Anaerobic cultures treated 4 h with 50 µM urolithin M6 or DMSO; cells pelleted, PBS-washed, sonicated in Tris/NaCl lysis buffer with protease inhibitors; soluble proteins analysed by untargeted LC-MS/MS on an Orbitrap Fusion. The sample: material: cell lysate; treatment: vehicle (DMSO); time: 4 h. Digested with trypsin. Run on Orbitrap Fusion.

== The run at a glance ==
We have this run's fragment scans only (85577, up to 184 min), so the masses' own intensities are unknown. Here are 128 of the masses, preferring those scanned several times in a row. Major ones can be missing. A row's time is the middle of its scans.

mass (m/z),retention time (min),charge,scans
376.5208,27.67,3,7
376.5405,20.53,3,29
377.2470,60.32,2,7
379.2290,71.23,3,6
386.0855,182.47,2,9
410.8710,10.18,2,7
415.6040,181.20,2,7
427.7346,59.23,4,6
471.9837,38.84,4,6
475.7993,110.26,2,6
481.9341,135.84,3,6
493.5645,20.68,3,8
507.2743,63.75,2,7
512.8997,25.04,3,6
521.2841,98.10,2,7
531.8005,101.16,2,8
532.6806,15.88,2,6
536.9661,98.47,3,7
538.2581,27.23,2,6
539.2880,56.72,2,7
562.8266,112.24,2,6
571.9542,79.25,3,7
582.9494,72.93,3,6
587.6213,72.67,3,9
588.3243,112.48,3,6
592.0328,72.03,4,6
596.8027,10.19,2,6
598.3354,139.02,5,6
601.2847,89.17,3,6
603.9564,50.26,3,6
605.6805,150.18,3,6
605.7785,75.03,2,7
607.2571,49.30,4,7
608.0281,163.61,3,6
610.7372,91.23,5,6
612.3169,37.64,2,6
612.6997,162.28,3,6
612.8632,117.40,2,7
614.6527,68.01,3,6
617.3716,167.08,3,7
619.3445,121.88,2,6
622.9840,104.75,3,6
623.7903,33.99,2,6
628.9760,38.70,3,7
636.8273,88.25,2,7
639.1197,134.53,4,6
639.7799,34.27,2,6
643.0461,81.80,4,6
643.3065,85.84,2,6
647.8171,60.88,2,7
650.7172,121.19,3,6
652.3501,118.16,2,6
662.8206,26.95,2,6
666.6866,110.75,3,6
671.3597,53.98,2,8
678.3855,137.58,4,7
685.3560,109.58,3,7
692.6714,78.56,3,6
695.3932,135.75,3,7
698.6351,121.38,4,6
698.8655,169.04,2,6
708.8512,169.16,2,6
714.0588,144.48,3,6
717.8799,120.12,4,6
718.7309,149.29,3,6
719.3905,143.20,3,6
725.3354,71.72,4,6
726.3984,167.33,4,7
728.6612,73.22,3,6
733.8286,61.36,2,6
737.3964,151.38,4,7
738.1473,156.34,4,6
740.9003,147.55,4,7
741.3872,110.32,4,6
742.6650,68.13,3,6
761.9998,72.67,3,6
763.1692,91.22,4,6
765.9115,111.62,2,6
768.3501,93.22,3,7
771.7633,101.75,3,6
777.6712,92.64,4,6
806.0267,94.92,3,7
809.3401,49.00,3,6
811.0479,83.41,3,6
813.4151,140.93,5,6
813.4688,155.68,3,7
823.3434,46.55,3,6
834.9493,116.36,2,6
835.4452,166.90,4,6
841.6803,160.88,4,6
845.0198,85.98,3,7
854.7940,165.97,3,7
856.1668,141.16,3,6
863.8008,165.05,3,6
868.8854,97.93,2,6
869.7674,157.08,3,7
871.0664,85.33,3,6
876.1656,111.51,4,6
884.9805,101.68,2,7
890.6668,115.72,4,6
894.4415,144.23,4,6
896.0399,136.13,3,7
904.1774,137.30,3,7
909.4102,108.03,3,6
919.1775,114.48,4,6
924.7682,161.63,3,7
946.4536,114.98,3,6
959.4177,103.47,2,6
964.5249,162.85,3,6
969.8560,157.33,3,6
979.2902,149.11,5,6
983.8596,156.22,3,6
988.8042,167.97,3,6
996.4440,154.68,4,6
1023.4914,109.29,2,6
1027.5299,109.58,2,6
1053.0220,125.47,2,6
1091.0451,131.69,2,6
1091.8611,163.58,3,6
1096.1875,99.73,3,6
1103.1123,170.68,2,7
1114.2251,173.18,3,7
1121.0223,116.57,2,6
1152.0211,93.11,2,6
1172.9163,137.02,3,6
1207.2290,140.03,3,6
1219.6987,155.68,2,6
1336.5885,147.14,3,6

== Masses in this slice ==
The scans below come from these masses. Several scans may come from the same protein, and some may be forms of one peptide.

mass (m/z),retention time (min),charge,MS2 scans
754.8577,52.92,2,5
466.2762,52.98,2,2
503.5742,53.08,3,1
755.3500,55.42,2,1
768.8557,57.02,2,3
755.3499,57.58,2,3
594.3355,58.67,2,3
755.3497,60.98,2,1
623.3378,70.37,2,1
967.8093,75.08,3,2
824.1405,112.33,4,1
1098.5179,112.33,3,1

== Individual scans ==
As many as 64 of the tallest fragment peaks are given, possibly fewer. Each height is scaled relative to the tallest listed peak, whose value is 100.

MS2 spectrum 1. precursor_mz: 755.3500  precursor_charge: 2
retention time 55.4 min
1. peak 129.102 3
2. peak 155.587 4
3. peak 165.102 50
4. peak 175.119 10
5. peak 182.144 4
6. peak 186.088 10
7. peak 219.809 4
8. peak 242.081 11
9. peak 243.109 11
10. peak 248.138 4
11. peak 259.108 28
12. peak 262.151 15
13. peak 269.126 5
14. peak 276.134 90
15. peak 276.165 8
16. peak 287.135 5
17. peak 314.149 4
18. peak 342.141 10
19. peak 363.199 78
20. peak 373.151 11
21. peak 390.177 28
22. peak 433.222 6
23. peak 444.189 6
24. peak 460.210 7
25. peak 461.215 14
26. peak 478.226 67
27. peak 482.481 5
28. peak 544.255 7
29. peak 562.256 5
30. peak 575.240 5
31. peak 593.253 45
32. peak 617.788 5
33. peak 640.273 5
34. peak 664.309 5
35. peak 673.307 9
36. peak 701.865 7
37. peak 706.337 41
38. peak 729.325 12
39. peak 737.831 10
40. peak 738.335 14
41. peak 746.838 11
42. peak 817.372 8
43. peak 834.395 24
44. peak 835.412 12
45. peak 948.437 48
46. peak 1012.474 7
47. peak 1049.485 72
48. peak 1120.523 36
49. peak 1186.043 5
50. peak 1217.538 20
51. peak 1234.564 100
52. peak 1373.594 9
Fragment annotation:
ion	m/z
y1 +R	175.119
y2 +S	262.151
y3 +T	363.199
y4 +N[+0.9840]	478.226
y5 +D	593.253
y6 +L	706.337
y7 +Q	834.395
y8 +N	948.437
y9 +T	1049.485
y10 +A	1120.523
y11 +N	1234.564
y11++	617.788
b2 +FQ	276.134
b3 +N	390.177
b4 +A	461.215
y5-H2O	575.240
y7-NH3	817.372
y11-NH3	1217.538
y12-NH3++	673.307
b2-NH3	259.108
b3-NH3	373.151
b4-NH3	444.189
b5-H2O	544.255
a2	248.138
a4	433.222
precursor-NH3++	746.838
int NA	186.088
int QN	243.109
int NAT-H2O	269.126
int NAT	287.135
int QNA	314.149
Plausible peptides:
* FQNATNQLDN[+0.9840]TSR (confident)

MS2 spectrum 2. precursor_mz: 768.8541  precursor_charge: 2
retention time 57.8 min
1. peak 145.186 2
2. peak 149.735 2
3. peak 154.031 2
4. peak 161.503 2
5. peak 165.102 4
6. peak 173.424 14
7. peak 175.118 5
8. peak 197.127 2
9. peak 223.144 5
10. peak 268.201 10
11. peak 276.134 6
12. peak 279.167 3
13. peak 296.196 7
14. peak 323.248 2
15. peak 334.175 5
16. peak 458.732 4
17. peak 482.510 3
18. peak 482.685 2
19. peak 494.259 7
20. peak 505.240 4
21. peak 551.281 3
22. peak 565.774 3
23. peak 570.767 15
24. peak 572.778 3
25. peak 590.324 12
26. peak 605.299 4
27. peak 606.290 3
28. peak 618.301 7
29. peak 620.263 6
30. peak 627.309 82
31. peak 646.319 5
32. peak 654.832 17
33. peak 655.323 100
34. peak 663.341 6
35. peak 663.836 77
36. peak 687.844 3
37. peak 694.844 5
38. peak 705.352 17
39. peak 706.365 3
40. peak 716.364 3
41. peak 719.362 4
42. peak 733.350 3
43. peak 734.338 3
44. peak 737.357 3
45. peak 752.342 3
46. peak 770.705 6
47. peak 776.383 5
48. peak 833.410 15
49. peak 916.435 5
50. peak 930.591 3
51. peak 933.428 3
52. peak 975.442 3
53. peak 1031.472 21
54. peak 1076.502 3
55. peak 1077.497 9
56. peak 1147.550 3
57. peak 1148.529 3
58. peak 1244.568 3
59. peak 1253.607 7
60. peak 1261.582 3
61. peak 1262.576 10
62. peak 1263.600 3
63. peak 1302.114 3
Fragment annotation:
ion	m/z
y1 +R	175.118
y4 +NTS[+27.9949]	505.240
y5 +D	620.263
y6 +L	733.350
y8 +NQ	975.442
y9 +T	1076.502
y10 +A	1147.550
y11 +N	1261.582
b2 +FQ	276.134
y11-NH3	1244.568
Plausible peptides:
* FQNATNQLDNTS[+27.9949]R (doubtful)
* FQNATNQLDNT[+27.9949]SR (doubtful)
Positional isomers that this scan does not fully resolve.

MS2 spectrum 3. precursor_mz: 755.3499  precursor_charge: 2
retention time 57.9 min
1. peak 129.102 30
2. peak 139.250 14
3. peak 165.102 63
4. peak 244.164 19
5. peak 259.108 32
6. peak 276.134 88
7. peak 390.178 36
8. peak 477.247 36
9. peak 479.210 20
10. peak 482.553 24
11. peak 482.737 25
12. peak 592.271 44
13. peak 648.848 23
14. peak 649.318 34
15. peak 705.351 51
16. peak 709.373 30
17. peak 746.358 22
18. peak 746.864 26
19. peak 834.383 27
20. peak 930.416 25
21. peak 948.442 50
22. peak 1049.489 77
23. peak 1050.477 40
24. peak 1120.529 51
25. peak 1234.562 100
Same precursor as scan 1, but 2 min later. A modification may sit on another residue here, which would move the fragments between the two sites. The peaks in common include that scan's b2, b3, y8, y9, y10 and y11.
Fragment annotation:
ion	m/z
y4	477.247
y5 +D	592.271
y6 +L	705.351
y8 +N[+0.9840]Q	948.442
y9 +T	1049.489
y10 +A	1120.529
y11 +N	1234.562
b2 +FQ	276.134
b3 +N	390.178
y8-H2O	930.416
b2-NH3	259.108
precursor-H2O++	746.358
precursor-H2O++ M+1	746.864
Plausible peptides:
* FQNATN[+0.9840]QLDNTSR (tentative)
* FQNATNQ[+0.9840]LDNTSR (tentative)
Positional isomers that this scan does not fully resolve.

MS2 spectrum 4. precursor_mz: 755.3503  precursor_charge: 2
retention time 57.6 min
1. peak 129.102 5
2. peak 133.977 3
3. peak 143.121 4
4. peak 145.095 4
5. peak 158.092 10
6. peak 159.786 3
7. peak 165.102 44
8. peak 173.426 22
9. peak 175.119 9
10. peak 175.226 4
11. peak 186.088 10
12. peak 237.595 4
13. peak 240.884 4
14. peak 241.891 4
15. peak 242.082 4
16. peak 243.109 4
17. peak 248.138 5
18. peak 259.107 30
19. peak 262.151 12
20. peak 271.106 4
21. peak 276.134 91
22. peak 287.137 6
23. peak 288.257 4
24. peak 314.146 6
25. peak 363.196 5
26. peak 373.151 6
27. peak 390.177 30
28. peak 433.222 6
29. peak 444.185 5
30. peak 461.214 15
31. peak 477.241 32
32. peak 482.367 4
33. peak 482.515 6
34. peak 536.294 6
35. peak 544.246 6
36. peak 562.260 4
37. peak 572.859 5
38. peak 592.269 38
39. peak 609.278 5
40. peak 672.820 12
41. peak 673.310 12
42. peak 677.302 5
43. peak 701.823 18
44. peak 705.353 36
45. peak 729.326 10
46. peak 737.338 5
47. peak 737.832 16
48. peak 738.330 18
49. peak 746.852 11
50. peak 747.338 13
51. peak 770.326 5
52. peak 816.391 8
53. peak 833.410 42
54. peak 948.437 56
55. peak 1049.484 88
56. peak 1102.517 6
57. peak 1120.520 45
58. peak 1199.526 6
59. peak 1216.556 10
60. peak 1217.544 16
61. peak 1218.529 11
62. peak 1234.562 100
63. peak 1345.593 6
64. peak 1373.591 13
The same precursor as scan 1, but 2 min later. A modification may sit on another residue here, which would move the fragments between the two sites. Recurring here: scan 1's b4, y1, y2, y3, y8, y9, y10 and y11.
Fragment annotation:
ion	m/z
y1 +R	175.119
y2 +S	262.151
y3 +T	363.196
y4 +N	477.241
y5 +D	592.269
y6 +L	705.353
y7 +Q	833.410
y8 +N[+0.9840]	948.437
y9 +T	1049.484
y10 +A	1120.520
y11 +N	1234.562
b2 +FQ	276.134
b3 +N	390.177
b4 +A	461.214
b5 +T	562.260
y1-NH3	158.092
y7-NH3	816.391
y10-H2O	1102.517
y11-H2O	1216.556
y11-NH3	1217.544
y11-NH3++	609.278
y12-NH3	1345.593
b2-NH3	259.107
b3-NH3	373.151
b4-NH3	444.185
b5-H2O	544.246
a2	248.138
a4	433.222
int NA	186.088
int QN	243.109
int NAT	287.137
int QNA	314.146
Plausible peptides:
* FQNATN[+0.9840]QLDNTSR (confident)

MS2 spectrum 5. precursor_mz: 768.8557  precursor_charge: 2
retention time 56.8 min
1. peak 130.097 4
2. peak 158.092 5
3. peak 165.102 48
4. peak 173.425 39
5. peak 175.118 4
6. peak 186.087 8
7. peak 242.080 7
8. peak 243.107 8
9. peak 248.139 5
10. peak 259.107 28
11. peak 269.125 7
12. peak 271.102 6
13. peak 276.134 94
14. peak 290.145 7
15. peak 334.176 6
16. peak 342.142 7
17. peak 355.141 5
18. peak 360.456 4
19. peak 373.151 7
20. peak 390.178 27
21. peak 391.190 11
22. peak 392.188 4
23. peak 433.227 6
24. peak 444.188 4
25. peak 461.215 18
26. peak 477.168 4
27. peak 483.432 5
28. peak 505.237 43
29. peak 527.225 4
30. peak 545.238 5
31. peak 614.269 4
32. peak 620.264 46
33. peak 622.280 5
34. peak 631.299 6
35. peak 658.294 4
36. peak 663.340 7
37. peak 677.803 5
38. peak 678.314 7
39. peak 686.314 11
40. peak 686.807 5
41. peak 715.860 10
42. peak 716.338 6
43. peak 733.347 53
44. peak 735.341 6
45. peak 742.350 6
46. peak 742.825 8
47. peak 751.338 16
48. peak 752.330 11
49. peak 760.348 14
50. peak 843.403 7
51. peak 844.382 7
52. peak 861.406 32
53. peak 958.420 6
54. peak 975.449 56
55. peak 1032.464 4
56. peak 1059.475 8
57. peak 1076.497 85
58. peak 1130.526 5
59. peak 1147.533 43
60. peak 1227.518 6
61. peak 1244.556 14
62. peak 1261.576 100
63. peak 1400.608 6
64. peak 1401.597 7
Compared with scan 4, this peptide measures about 27.01 Da heavier. Shared peaks include that scan's b2, b3, b4 and y1. Moved by the same mass: that scan's y8 to 975.449, y9 to 1076.497, y10 to 1147.533, y11 to 1261.576.
Fragment annotation:
ion	m/z
y1 +R	175.118
y2 +S[+27.9949]	290.145
y3 +T	391.190
y4 +N	505.237
y5 +D	620.264
y6 +L	733.347
y7 +Q	861.406
y8 +N	975.449
y9 +T	1076.497
y10 +A	1147.533
y11 +N	1261.576
b2 +FQ	276.134
b3 +N	390.178
b4 +A	461.215
y1-NH3	158.092
y7-H2O	843.403
y7-NH3	844.382
y8-NH3	958.420
y9-NH3	1059.475
y11-NH3	1244.556
y12-H2O++	686.314
y12-NH3++	686.807
b2-NH3	259.107
b3-NH3	373.151
b4-NH3	444.188
b5-NH3	545.238
b6-H2O	658.294
a2	248.139
precursor-NH3++	760.348
int NA	186.087
int QN	243.107
Plausible peptides:
* FQNATNQLDNTS[+27.9949]R (fairly confident)

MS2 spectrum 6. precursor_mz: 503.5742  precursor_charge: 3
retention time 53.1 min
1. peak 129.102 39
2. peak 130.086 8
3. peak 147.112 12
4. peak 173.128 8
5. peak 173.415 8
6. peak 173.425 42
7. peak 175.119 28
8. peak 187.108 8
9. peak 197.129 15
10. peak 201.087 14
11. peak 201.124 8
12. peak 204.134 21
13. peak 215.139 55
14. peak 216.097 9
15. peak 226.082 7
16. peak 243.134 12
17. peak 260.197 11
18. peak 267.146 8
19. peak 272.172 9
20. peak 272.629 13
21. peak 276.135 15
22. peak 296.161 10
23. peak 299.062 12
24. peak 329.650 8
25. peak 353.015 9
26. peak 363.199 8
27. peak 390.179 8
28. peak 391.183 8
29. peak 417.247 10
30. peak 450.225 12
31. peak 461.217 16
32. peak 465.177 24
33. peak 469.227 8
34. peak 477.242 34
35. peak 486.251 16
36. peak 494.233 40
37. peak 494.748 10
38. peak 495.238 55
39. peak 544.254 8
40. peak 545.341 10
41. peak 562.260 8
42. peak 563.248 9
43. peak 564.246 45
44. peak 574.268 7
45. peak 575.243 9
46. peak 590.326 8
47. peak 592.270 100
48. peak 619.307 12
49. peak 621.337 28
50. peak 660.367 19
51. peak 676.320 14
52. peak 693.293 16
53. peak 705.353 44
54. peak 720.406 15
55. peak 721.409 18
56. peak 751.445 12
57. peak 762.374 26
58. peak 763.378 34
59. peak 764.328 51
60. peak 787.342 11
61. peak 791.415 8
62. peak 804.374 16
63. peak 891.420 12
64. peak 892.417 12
Compared with scan 1, the neutral mass is about 0.98 Da lighter. The peaks in common include that scan's b2, b3, b4, y1 and y3. Moved by the same mass: that scan's y4 to 477.242, y5 to 592.270, y6 to 705.353.
Fragment annotation:
ion	m/z
y1 +R	175.119
y3 +TS	363.199
y4 +N	477.242
y5 +D	592.270
y6 +L	705.353
b2 +FQ	276.135
b3 +N	390.179
b4 +A	461.217
b5 +T	562.260
b7 +NQ	804.374
y5-NH3	575.243
b5-H2O	544.254
b7-NH3	787.342
Plausible peptides:
* FQNATNQLDNTSR (confident)

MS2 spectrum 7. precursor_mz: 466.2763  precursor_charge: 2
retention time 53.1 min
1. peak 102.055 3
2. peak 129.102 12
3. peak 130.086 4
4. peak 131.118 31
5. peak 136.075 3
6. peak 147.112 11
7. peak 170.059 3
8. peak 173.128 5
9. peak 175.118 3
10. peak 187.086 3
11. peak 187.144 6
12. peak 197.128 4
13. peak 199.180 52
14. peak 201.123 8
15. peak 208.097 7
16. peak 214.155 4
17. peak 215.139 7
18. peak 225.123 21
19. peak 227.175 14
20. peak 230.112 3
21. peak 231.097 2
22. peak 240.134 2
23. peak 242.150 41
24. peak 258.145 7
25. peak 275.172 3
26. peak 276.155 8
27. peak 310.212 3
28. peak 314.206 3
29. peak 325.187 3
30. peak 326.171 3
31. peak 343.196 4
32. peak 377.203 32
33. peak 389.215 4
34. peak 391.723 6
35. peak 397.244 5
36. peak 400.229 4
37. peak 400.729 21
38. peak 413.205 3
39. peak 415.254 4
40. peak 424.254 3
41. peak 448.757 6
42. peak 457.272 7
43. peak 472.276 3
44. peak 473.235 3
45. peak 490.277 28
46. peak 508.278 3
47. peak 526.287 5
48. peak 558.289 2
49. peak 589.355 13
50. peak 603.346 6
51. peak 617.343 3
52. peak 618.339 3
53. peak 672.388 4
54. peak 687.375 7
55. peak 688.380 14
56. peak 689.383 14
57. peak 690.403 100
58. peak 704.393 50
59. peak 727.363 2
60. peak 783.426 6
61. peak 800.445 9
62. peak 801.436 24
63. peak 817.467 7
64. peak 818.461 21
Fragment annotation:
ion	m/z
y1 +K	147.112
y2 +E	276.155
y3 +T	377.203
y5 +VI	589.355
y6 +T	690.403
y7 +Q	818.461
b2 +IQ	242.150
b3 +T	343.196
y1-H2O	129.102
y1-NH3	130.086
y2-H2O	258.145
y4-H2O	472.276
y6-H2O	672.388
y7-H2O	800.445
y7-NH3	801.436
y7-H2O++	400.729
b2-NH3	225.123
b3-H2O	325.187
b3-NH3	326.171
b4-H2O	424.254
a2	214.155
precursor-H2O++	457.272
int TV-CO	173.128
int IT-CO	187.144
int IT-H2O	197.128
int TV	201.123
int IT	215.139
int QT	230.112
int TE	231.097
int TVI	314.206
int TVIT	415.254
immonium E	102.055
Plausible peptides:
* IQTVITEK (confident)

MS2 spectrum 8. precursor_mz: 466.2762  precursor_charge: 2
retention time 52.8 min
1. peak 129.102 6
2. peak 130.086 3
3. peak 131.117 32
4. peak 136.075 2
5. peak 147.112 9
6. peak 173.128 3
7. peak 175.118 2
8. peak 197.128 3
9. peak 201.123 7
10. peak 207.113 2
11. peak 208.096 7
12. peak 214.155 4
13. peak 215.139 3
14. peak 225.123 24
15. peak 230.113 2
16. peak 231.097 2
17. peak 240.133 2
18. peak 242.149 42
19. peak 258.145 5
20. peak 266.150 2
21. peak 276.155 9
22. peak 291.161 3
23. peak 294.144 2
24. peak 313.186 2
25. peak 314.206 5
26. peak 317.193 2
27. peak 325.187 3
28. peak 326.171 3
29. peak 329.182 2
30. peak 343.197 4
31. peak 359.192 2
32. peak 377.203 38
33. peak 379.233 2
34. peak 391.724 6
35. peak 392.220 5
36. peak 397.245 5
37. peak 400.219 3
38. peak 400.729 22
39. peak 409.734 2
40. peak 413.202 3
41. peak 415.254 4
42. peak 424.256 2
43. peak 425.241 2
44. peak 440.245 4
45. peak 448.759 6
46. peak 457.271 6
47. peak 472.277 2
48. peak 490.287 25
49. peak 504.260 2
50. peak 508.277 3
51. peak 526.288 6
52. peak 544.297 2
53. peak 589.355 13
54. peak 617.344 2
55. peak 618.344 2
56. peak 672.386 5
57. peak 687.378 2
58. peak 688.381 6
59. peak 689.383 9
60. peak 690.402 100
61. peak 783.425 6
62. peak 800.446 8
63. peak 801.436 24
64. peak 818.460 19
The same precursor as scan 7 and at about the same time. Recurring here: scan 7's b2, b3, y1, y2, y3, y5, y6 and y7.
Fragment annotation:
ion	m/z
y1 +K	147.112
y2 +E	276.155
y3 +T	377.203
y4 +I	490.287
y5 +V	589.355
y6 +T	690.402
y7 +Q	818.460
y7++	409.734
b2 +IQ	242.149
b3 +T	343.197
y1-H2O	129.102
y1-NH3	130.086
y2-H2O	258.145
y3-H2O	359.192
y4-H2O	472.277
y6-H2O	672.386
y7-H2O	800.446
y7-NH3	801.436
y7-H2O++	400.729
b2-NH3	225.123
b3-H2O	325.187
b3-NH3	326.171
b4-H2O	424.256
b4-NH3	425.241
a2	214.155
precursor-H2O++	457.271
int TV-CO	173.128
int IT-H2O	197.128
int TV	201.123
int IT	215.139
int QT	230.113
int TE	231.097
int TVI	314.206
int QTV	329.182
int TVIT	415.254
Plausible peptides:
* IQTVITEK (confident)

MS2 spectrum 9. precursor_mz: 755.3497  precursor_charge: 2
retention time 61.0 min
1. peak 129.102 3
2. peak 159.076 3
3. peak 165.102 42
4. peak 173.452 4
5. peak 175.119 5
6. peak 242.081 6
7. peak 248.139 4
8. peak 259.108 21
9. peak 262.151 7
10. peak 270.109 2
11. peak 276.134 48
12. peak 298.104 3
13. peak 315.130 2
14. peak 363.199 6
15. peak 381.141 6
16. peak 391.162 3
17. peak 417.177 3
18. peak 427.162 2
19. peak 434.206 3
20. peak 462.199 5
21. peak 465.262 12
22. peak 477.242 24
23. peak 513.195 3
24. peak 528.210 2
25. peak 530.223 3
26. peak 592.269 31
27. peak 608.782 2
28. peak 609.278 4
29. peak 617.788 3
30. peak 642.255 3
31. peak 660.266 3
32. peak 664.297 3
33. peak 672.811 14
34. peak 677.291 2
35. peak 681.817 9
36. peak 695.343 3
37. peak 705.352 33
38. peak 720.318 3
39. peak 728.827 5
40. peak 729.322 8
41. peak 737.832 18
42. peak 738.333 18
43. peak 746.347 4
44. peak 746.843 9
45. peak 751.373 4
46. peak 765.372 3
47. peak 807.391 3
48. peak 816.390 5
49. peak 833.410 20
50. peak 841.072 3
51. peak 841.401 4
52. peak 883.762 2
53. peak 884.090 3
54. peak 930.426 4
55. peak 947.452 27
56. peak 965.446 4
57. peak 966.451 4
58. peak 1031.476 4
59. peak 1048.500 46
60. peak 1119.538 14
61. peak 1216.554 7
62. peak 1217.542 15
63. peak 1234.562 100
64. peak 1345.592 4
Same precursor as scan 1, but 6 min later. A modification may sit on another residue here, which would move the fragments between the two sites. Recurring here: that scan's b2, y1, y2, y3, y11 and y11++.
Fragment annotation:
ion	m/z
y1 +R	175.119
y2 +S	262.151
y3 +T	363.199
y4 +N	477.242
y5 +D	592.269
y6 +L	705.352
y7 +Q	833.410
y8 +N	947.452
y9 +T	1048.500
y10 +A	1119.538
y11 +N[+0.9840]	1234.562
y11++	617.788
y12++ +Q	681.817
b2 +FQ	276.134
b3 +N[+0.9840]	391.162
b4 +A	462.199
b6 +TN	677.291
y7-NH3	816.390
y8-NH3	930.426
y9-NH3	1031.476
y11-H2O	1216.554
y11-NH3	1217.542
y11-H2O++	608.782
y11-NH3++	609.278
y12-NH3	1345.592
y12-H2O++	672.811
b2-NH3	259.108
b6-NH3	660.266
a2	248.139
a4	434.206
precursor-H2O++	746.347
precursor-NH3++	746.843
int QN[+0.9840]A	315.130
Plausible peptides:
* FQN[+0.9840]ATNQLDNTSR (confident)

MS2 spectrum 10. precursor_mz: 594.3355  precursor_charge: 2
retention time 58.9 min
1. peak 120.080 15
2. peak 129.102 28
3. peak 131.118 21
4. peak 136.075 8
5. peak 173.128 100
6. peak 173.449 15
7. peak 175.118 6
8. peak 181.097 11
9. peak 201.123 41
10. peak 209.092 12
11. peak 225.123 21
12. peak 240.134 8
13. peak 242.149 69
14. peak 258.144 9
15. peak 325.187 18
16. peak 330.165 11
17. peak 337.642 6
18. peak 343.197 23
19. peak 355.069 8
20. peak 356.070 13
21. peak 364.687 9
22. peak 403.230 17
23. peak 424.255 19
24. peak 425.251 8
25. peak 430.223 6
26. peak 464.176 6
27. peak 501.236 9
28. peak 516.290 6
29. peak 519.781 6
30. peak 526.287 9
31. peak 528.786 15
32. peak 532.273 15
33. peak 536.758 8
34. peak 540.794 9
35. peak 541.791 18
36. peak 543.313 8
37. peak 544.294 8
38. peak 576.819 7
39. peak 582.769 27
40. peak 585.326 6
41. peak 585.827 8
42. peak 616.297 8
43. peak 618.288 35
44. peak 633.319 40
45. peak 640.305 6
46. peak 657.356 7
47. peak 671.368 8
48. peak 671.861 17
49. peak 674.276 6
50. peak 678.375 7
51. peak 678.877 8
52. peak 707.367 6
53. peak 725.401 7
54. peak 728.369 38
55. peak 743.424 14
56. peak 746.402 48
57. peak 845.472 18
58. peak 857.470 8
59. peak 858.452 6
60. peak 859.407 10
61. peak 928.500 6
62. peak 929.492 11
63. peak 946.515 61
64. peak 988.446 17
Relative to scan 7, the neutral mass is about 256.12 Da heavier. The peaks in common include scan 7's b2 and b3. Moved by the same mass: scan 7's y1 to 403.230 (y4 here), y2 to 532.273 (y5 here), y3 to 633.319 (y6 here), y5 to 845.472 (y8 here), y6 to 946.515 (y9 here).
Fragment annotation:
ion	m/z
y4	403.230
y5 +E	532.273
y6 +T	633.319
y7 +I	746.402
y8 +V	845.472
y9 +T	946.515
b2 +IQ	242.149
b3 +T	343.197
y6-NH3	616.297
y9-H2O	928.500
y9-NH3	929.492
y10-H2O++	528.786
b2-NH3	225.123
b3-H2O	325.187
b4-H2O	424.255
precursor-H2O++	585.326
precursor-NH3++	585.827
Plausible peptides:
* IQTVITEKANA (confident)

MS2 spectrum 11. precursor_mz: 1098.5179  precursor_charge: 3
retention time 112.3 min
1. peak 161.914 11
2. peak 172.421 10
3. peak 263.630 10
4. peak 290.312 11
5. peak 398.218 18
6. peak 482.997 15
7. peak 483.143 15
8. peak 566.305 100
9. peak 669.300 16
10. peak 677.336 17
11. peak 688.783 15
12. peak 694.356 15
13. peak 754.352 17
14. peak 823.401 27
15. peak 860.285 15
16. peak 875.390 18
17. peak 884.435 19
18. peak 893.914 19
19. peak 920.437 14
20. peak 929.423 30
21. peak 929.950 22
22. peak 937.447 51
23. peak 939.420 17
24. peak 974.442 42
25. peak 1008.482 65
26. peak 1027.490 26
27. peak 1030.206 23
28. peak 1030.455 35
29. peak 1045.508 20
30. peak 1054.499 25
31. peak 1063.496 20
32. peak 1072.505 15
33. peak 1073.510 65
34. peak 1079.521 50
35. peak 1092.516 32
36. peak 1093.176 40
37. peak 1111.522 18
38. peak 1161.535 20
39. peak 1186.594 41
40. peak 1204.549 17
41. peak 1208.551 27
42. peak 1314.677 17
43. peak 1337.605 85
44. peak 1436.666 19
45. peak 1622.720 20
Fragment annotation:
ion	m/z
y4	398.218
y6 +PA	566.305
y7 +Q	694.356
y8 +E	823.401
y9 +N	937.447
y10 +A	1008.482
y11 +A	1079.521
y12 +E	1208.551
y13 +E	1337.605
y13++	669.300
y14 +V	1436.666
y15++ +A	754.352
y16 +D	1622.720
y20++	1054.499
b8	875.390
b9 +V	974.442
b10 +V	1073.510
b11 +L	1186.594
b12 +Q	1314.677
b16++	893.914
b17++ +A	929.423
y7-NH3	677.336
y9-NH3	920.437
a10	1045.508
precursor-H2O+++	1092.516
Plausible peptides:
* VDNDSDKTVVLQEDLDAVEEAANEQPAGGHK (confident)

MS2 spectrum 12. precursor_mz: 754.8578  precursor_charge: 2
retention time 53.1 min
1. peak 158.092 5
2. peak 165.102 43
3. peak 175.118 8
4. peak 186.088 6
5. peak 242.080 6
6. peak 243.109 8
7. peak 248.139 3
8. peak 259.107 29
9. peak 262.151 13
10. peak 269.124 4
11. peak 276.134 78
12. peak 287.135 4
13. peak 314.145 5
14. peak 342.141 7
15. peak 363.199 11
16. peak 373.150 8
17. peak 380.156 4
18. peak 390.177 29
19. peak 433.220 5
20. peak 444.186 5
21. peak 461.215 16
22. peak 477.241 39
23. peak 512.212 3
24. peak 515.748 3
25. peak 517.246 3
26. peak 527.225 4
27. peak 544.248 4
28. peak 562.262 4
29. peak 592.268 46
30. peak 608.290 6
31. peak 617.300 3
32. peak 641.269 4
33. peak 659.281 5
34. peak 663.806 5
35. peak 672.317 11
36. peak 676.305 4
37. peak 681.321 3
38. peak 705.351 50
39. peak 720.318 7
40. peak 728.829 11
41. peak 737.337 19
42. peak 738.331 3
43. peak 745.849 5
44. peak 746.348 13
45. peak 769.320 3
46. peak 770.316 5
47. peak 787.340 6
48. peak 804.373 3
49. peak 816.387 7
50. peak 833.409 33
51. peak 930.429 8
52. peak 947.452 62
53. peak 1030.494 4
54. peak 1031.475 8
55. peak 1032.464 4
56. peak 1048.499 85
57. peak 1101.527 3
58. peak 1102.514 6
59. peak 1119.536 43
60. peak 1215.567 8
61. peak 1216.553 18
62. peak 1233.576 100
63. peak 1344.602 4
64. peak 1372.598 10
The same neutral mass as scan 6, at another charge and at about the same time. Recurring here: that scan's b3, b4, b5, y1, y3, y4, y5 and y6.
Fragment annotation:
ion	m/z
y1 +R	175.118
y2 +S	262.151
y3 +T	363.199
y4 +N	477.241
y5 +D	592.268
y6 +L	705.351
y7 +Q	833.409
y8 +N	947.452
y9 +T	1048.499
y10 +A	1119.536
y11 +N	1233.576
y11++	617.300
y12++ +Q	681.321
b2 +FQ	276.134
b3 +N	390.177
b4 +A	461.215
b5 +T	562.262
b6 +N	676.305
b9 +QLD	1032.464
y1-NH3	158.092
y7-NH3	816.387
y8-NH3	930.429
y9-H2O	1030.494
y9-NH3	1031.475
y9-H2O++	515.748
y10-H2O	1101.527
y10-NH3	1102.514
y11-H2O	1215.567
y11-NH3	1216.553
y11-H2O++	608.290
y12-NH3	1344.602
y12-H2O++	672.317
b2-NH3	259.107
b3-NH3	373.150
b4-NH3	444.186
b5-H2O	544.248
b6-NH3	659.281
b7-NH3	787.340
a2	248.139
a4	433.220
precursor-H2O++	745.849
precursor-NH3++	746.348
int NA	186.088
int QN	243.109
int NAT-H2O	269.124
int NAT	287.135
int QNA	314.145
Plausible peptides:
* FQNATNQLDNTSR (confident)

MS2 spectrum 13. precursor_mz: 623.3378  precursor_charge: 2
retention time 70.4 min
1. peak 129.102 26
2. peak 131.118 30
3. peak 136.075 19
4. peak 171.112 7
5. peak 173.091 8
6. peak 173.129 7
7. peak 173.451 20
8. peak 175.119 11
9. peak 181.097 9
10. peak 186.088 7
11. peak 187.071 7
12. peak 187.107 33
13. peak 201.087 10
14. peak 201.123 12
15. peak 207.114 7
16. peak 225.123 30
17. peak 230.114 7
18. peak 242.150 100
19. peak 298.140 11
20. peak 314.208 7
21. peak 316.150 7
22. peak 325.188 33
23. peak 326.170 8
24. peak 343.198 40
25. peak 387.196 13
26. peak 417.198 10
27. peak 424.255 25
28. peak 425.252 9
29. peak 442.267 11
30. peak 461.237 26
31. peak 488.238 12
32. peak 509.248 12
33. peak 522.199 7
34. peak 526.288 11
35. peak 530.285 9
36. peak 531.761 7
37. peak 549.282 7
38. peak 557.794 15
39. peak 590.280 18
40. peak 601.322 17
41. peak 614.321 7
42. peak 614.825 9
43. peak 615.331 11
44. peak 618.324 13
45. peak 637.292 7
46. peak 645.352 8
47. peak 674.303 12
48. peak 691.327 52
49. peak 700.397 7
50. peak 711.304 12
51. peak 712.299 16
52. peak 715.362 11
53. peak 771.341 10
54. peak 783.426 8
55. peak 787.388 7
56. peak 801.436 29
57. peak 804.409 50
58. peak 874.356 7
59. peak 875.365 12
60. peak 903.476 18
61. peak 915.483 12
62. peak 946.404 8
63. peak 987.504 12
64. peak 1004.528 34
Against scan 10, this peptide measures about 58.00 Da heavier. Recurring here: that scan's b2 and b3. Moved by the same mass: scan 10's y4 to 461.237, y5 to 590.280, y6 to 691.327, y7 to 804.409, y8 to 903.476.
Fragment annotation:
ion	m/z
y4	461.237
y5 +E	590.280
y6 +T	691.327
y7 +I	804.409
y8 +V	903.476
y9 +T	1004.528
b2 +IQ	242.150
b3 +T	343.198
b4 +V	442.267
y2-H2O	186.088
y2-NH3	187.071
y6-NH3	674.303
y7-NH3	787.388
y9-NH3	987.504
y10-H2O++	557.794
b2-NH3	225.123
b3-H2O	325.188
b3-NH3	326.170
b4-H2O	424.255
precursor-NH3++	614.825
int TV-CO	173.129
int TV	201.123
int QT	230.114
int EK[+58.0055]-H2O	298.140
int TVI	314.208
int EK[+58.0055]	316.150
int TEK[+58.0055]	417.198
int TEK[+58.0055]A	488.238
int ITEK[+58.0055]	530.285
precursor-NH3++ M+1	615.331
Plausible peptides:
* IQTVITEK[+58.0055]ANA (leaning)

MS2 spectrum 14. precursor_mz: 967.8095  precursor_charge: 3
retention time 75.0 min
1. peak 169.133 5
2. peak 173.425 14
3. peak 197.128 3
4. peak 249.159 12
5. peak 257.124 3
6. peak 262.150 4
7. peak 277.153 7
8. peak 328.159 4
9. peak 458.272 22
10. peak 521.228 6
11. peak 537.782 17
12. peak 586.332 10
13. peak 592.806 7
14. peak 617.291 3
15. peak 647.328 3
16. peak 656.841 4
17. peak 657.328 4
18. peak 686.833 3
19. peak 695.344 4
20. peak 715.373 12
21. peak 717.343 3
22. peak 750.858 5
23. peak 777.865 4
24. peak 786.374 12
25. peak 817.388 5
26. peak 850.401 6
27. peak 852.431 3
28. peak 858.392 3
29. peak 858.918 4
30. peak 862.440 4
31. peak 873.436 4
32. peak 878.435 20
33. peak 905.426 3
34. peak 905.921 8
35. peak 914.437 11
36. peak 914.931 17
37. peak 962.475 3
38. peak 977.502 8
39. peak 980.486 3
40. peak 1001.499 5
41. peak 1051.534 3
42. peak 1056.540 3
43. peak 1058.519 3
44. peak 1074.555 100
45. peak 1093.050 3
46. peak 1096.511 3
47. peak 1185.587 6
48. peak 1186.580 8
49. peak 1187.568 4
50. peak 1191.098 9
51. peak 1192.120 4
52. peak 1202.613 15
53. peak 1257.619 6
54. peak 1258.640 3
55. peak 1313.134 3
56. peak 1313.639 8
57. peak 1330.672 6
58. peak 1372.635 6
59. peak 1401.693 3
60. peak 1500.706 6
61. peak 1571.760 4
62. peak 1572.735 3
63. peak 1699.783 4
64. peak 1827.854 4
Fragment annotation:
ion	m/z
y2 +SR	262.150
y4 +PV	458.272
y5 +Q	586.332
y6 +E	715.373
y7 +Y	878.435
y8 +V	977.502
y9 +P	1074.555
y9++	537.782
y10 +Q	1202.613
y11 +Q	1330.672
y12 +A	1401.693
y19++	1093.050
y21++ +PV	1191.098
y23++ +ED	1313.134
b2 +IY	277.153
b4 +ED	521.228
b6 +PV	717.343
b7 +R	873.436
b8 +Q	1001.499
b9 +G	1058.519
b10 +Q	1186.580
b11 +A	1257.619
b12 +D	1372.635
b12++	686.833
b13 +Q	1500.706
b13++	750.858
b14 +A	1571.760
b14++	786.374
b15 +Q	1699.783
b15++	850.401
b16 +Q	1827.854
b16++	914.437
y9-H2O	1056.540
y10-NH3	1185.587
y10-H2O++	592.806
y11-NH3	1313.639
y11-H2O++	656.841
y11-NH3++	657.328
b14-NH3++	777.865
b16-H2O++	905.426
b16-NH3++	905.921
a2	249.159
int PV-CO	169.133
int PV	197.128
int QQ	257.124
int QAQ	328.159
int PVYEQ	617.291
b16++ M+1	914.931
Plausible peptides:
* IYEDPVRQGQADQAQQPVYEQPVSR (confident)

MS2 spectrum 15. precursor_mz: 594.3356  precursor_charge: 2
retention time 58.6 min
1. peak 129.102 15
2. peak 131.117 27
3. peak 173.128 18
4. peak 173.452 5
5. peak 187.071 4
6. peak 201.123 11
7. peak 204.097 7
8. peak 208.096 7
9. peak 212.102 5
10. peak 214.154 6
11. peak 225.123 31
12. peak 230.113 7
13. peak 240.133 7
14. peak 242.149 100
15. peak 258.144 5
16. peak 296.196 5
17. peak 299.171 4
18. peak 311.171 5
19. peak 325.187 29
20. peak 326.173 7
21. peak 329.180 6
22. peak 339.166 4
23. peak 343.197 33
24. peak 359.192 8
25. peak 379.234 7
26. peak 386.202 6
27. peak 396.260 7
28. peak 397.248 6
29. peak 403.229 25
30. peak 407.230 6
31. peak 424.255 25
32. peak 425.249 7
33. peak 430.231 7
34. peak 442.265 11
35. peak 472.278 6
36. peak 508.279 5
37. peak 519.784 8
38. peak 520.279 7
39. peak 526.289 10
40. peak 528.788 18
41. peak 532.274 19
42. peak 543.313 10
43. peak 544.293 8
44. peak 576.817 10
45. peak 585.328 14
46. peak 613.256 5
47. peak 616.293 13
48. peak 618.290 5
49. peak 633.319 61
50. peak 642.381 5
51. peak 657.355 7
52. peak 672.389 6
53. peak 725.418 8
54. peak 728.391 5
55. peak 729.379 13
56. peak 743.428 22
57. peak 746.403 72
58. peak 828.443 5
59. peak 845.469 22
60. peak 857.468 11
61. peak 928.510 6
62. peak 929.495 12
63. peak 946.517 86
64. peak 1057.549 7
Same precursor as scan 10 and at about the same time. The peaks in common include scan 10's b2, b3, y4, y5, y6, y7, y8 and y9.
Fragment annotation:
ion	m/z
y2 +NA	204.097
y4 +KA	403.229
y5 +E	532.274
y6 +T	633.319
y7 +I	746.403
y8 +V	845.469
y9 +T	946.517
b2 +IQ	242.149
b3 +T	343.197
b4 +V	442.265
y2-NH3	187.071
y4-NH3	386.202
y6-NH3	616.293
y7-H2O	728.391
y7-NH3	729.379
y8-NH3	828.443
y9-H2O	928.510
y9-NH3	929.495
y10-NH3	1057.549
y10-H2O++	528.788
b2-NH3	225.123
b3-H2O	325.187
b3-NH3	326.173
b4-H2O	424.255
a2	214.154
precursor-H2O++	585.328
int TV-CO	173.128
int TV	201.123
int QT-H2O	212.102
int QT	230.113
int EK-H2O	240.133
int EK	258.144
int QTV-H2O	311.171
int QTV	329.180
int TEK	359.192
int TEKA	430.231
int ITEK	472.278
Plausible peptides:
* IQTVITEKANA (confident)

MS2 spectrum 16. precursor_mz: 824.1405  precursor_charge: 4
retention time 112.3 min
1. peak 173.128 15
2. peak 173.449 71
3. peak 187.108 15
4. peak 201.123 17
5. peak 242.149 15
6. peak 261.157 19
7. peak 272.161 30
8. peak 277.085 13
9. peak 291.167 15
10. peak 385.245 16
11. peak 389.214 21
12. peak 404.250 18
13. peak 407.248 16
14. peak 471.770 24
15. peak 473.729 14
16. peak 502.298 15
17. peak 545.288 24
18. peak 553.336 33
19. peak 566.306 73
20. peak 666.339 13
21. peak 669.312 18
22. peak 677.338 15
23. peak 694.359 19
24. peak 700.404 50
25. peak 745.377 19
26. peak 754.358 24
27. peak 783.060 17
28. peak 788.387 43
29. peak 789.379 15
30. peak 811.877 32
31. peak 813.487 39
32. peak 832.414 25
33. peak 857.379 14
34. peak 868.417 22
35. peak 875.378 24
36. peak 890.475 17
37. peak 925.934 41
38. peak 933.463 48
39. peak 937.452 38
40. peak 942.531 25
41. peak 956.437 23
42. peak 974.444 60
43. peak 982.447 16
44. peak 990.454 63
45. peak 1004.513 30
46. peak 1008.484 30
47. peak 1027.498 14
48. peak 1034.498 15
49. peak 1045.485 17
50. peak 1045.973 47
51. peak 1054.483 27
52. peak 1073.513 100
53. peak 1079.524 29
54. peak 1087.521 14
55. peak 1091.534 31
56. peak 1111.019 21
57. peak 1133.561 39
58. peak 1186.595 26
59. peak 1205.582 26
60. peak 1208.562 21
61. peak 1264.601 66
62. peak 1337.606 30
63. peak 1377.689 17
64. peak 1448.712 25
The same neutral mass as scan 11, in a different charge state and at about the same time. Recurring here: that scan's y9, y10, y11, y12, y13, y13++, y15++ and y20++.
Fragment annotation:
ion	m/z
y6	566.306
y7 +Q	694.359
y9 +NE	937.452
y10 +A	1008.484
y11 +A	1079.524
y12 +E	1208.562
y13 +E	1337.606
y13++	669.312
y15++ +AV	754.358
y16++ +D	811.877
y17++ +L	868.417
y18++ +D	925.934
y19++ +E	990.454
y20++ +Q	1054.483
y21++ +L	1111.019
b8	875.378
b9 +V	974.444
b10 +V	1073.513
b11 +L	1186.595
y7-NH3	677.338
y20-H2O++	1045.485
y20-NH3++	1045.973
b9-H2O	956.437
b19-H2O++	1034.498
a2	187.108
int TV-CO	173.128
int TV	201.123
int LQ	242.149
Plausible peptides:
* VDNDSDKTVVLQEDLDAVEEAANEQPAGGHK (confident)

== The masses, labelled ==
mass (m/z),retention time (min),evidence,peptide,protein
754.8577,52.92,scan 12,FQNATNQLDNTSR,rpmC
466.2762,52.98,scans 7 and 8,IQTVITEK,rpmC
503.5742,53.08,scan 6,FQNATNQLDNTSR,rpmC
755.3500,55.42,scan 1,FQNATNQLDN[+0.9840]TSR,rpmC
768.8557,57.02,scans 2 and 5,FQNATNQLDNTS[+27.9949]R,rpmC
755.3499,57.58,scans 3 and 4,FQNATN[+0.9840]QLDNTSR,rpmC
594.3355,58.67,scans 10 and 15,IQTVITEKANA,rpmC
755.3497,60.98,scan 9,FQN[+0.9840]ATNQLDNTSR,rpmC
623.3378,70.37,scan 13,IQTVITEK[+58.0055]ANA (uncertain),"rpmC, if the peptide is right"
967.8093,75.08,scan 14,IYEDPVRQGQADQAQQPVYEQPVSR,Zinc-ribbon domain-containing protein (C0D0H4)
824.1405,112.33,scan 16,VDNDSDKTVVLQEDLDAVEEAANEQPAGGHK,Zinc-ribbon domain-containing protein (C0D0H4)
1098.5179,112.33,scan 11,VDNDSDKTVVLQEDLDAVEEAANEQPAGGHK,Zinc-ribbon domain-containing protein (C0D0H4)

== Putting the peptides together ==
- Scans 1, 3, 4, 5, 6, 7, 8, 9, 10, 12 and 15: 3 peptides of Large ribosomal subunit protein uL29 (rpmC, A0ABV1D8S6, Enterocloster hominis). These scans cover residues 34-46 and 57-67 of its 67 residues. Scans 2 and 13 may belong here too.
- Scans 11, 14 and 16: 2 peptides of Zinc-ribbon domain-containing protein (CLOSTASPAR_02760, C0D0H4, [Clostridium] asparagiforme). These scans cover residues 18-73 of its 763 residues.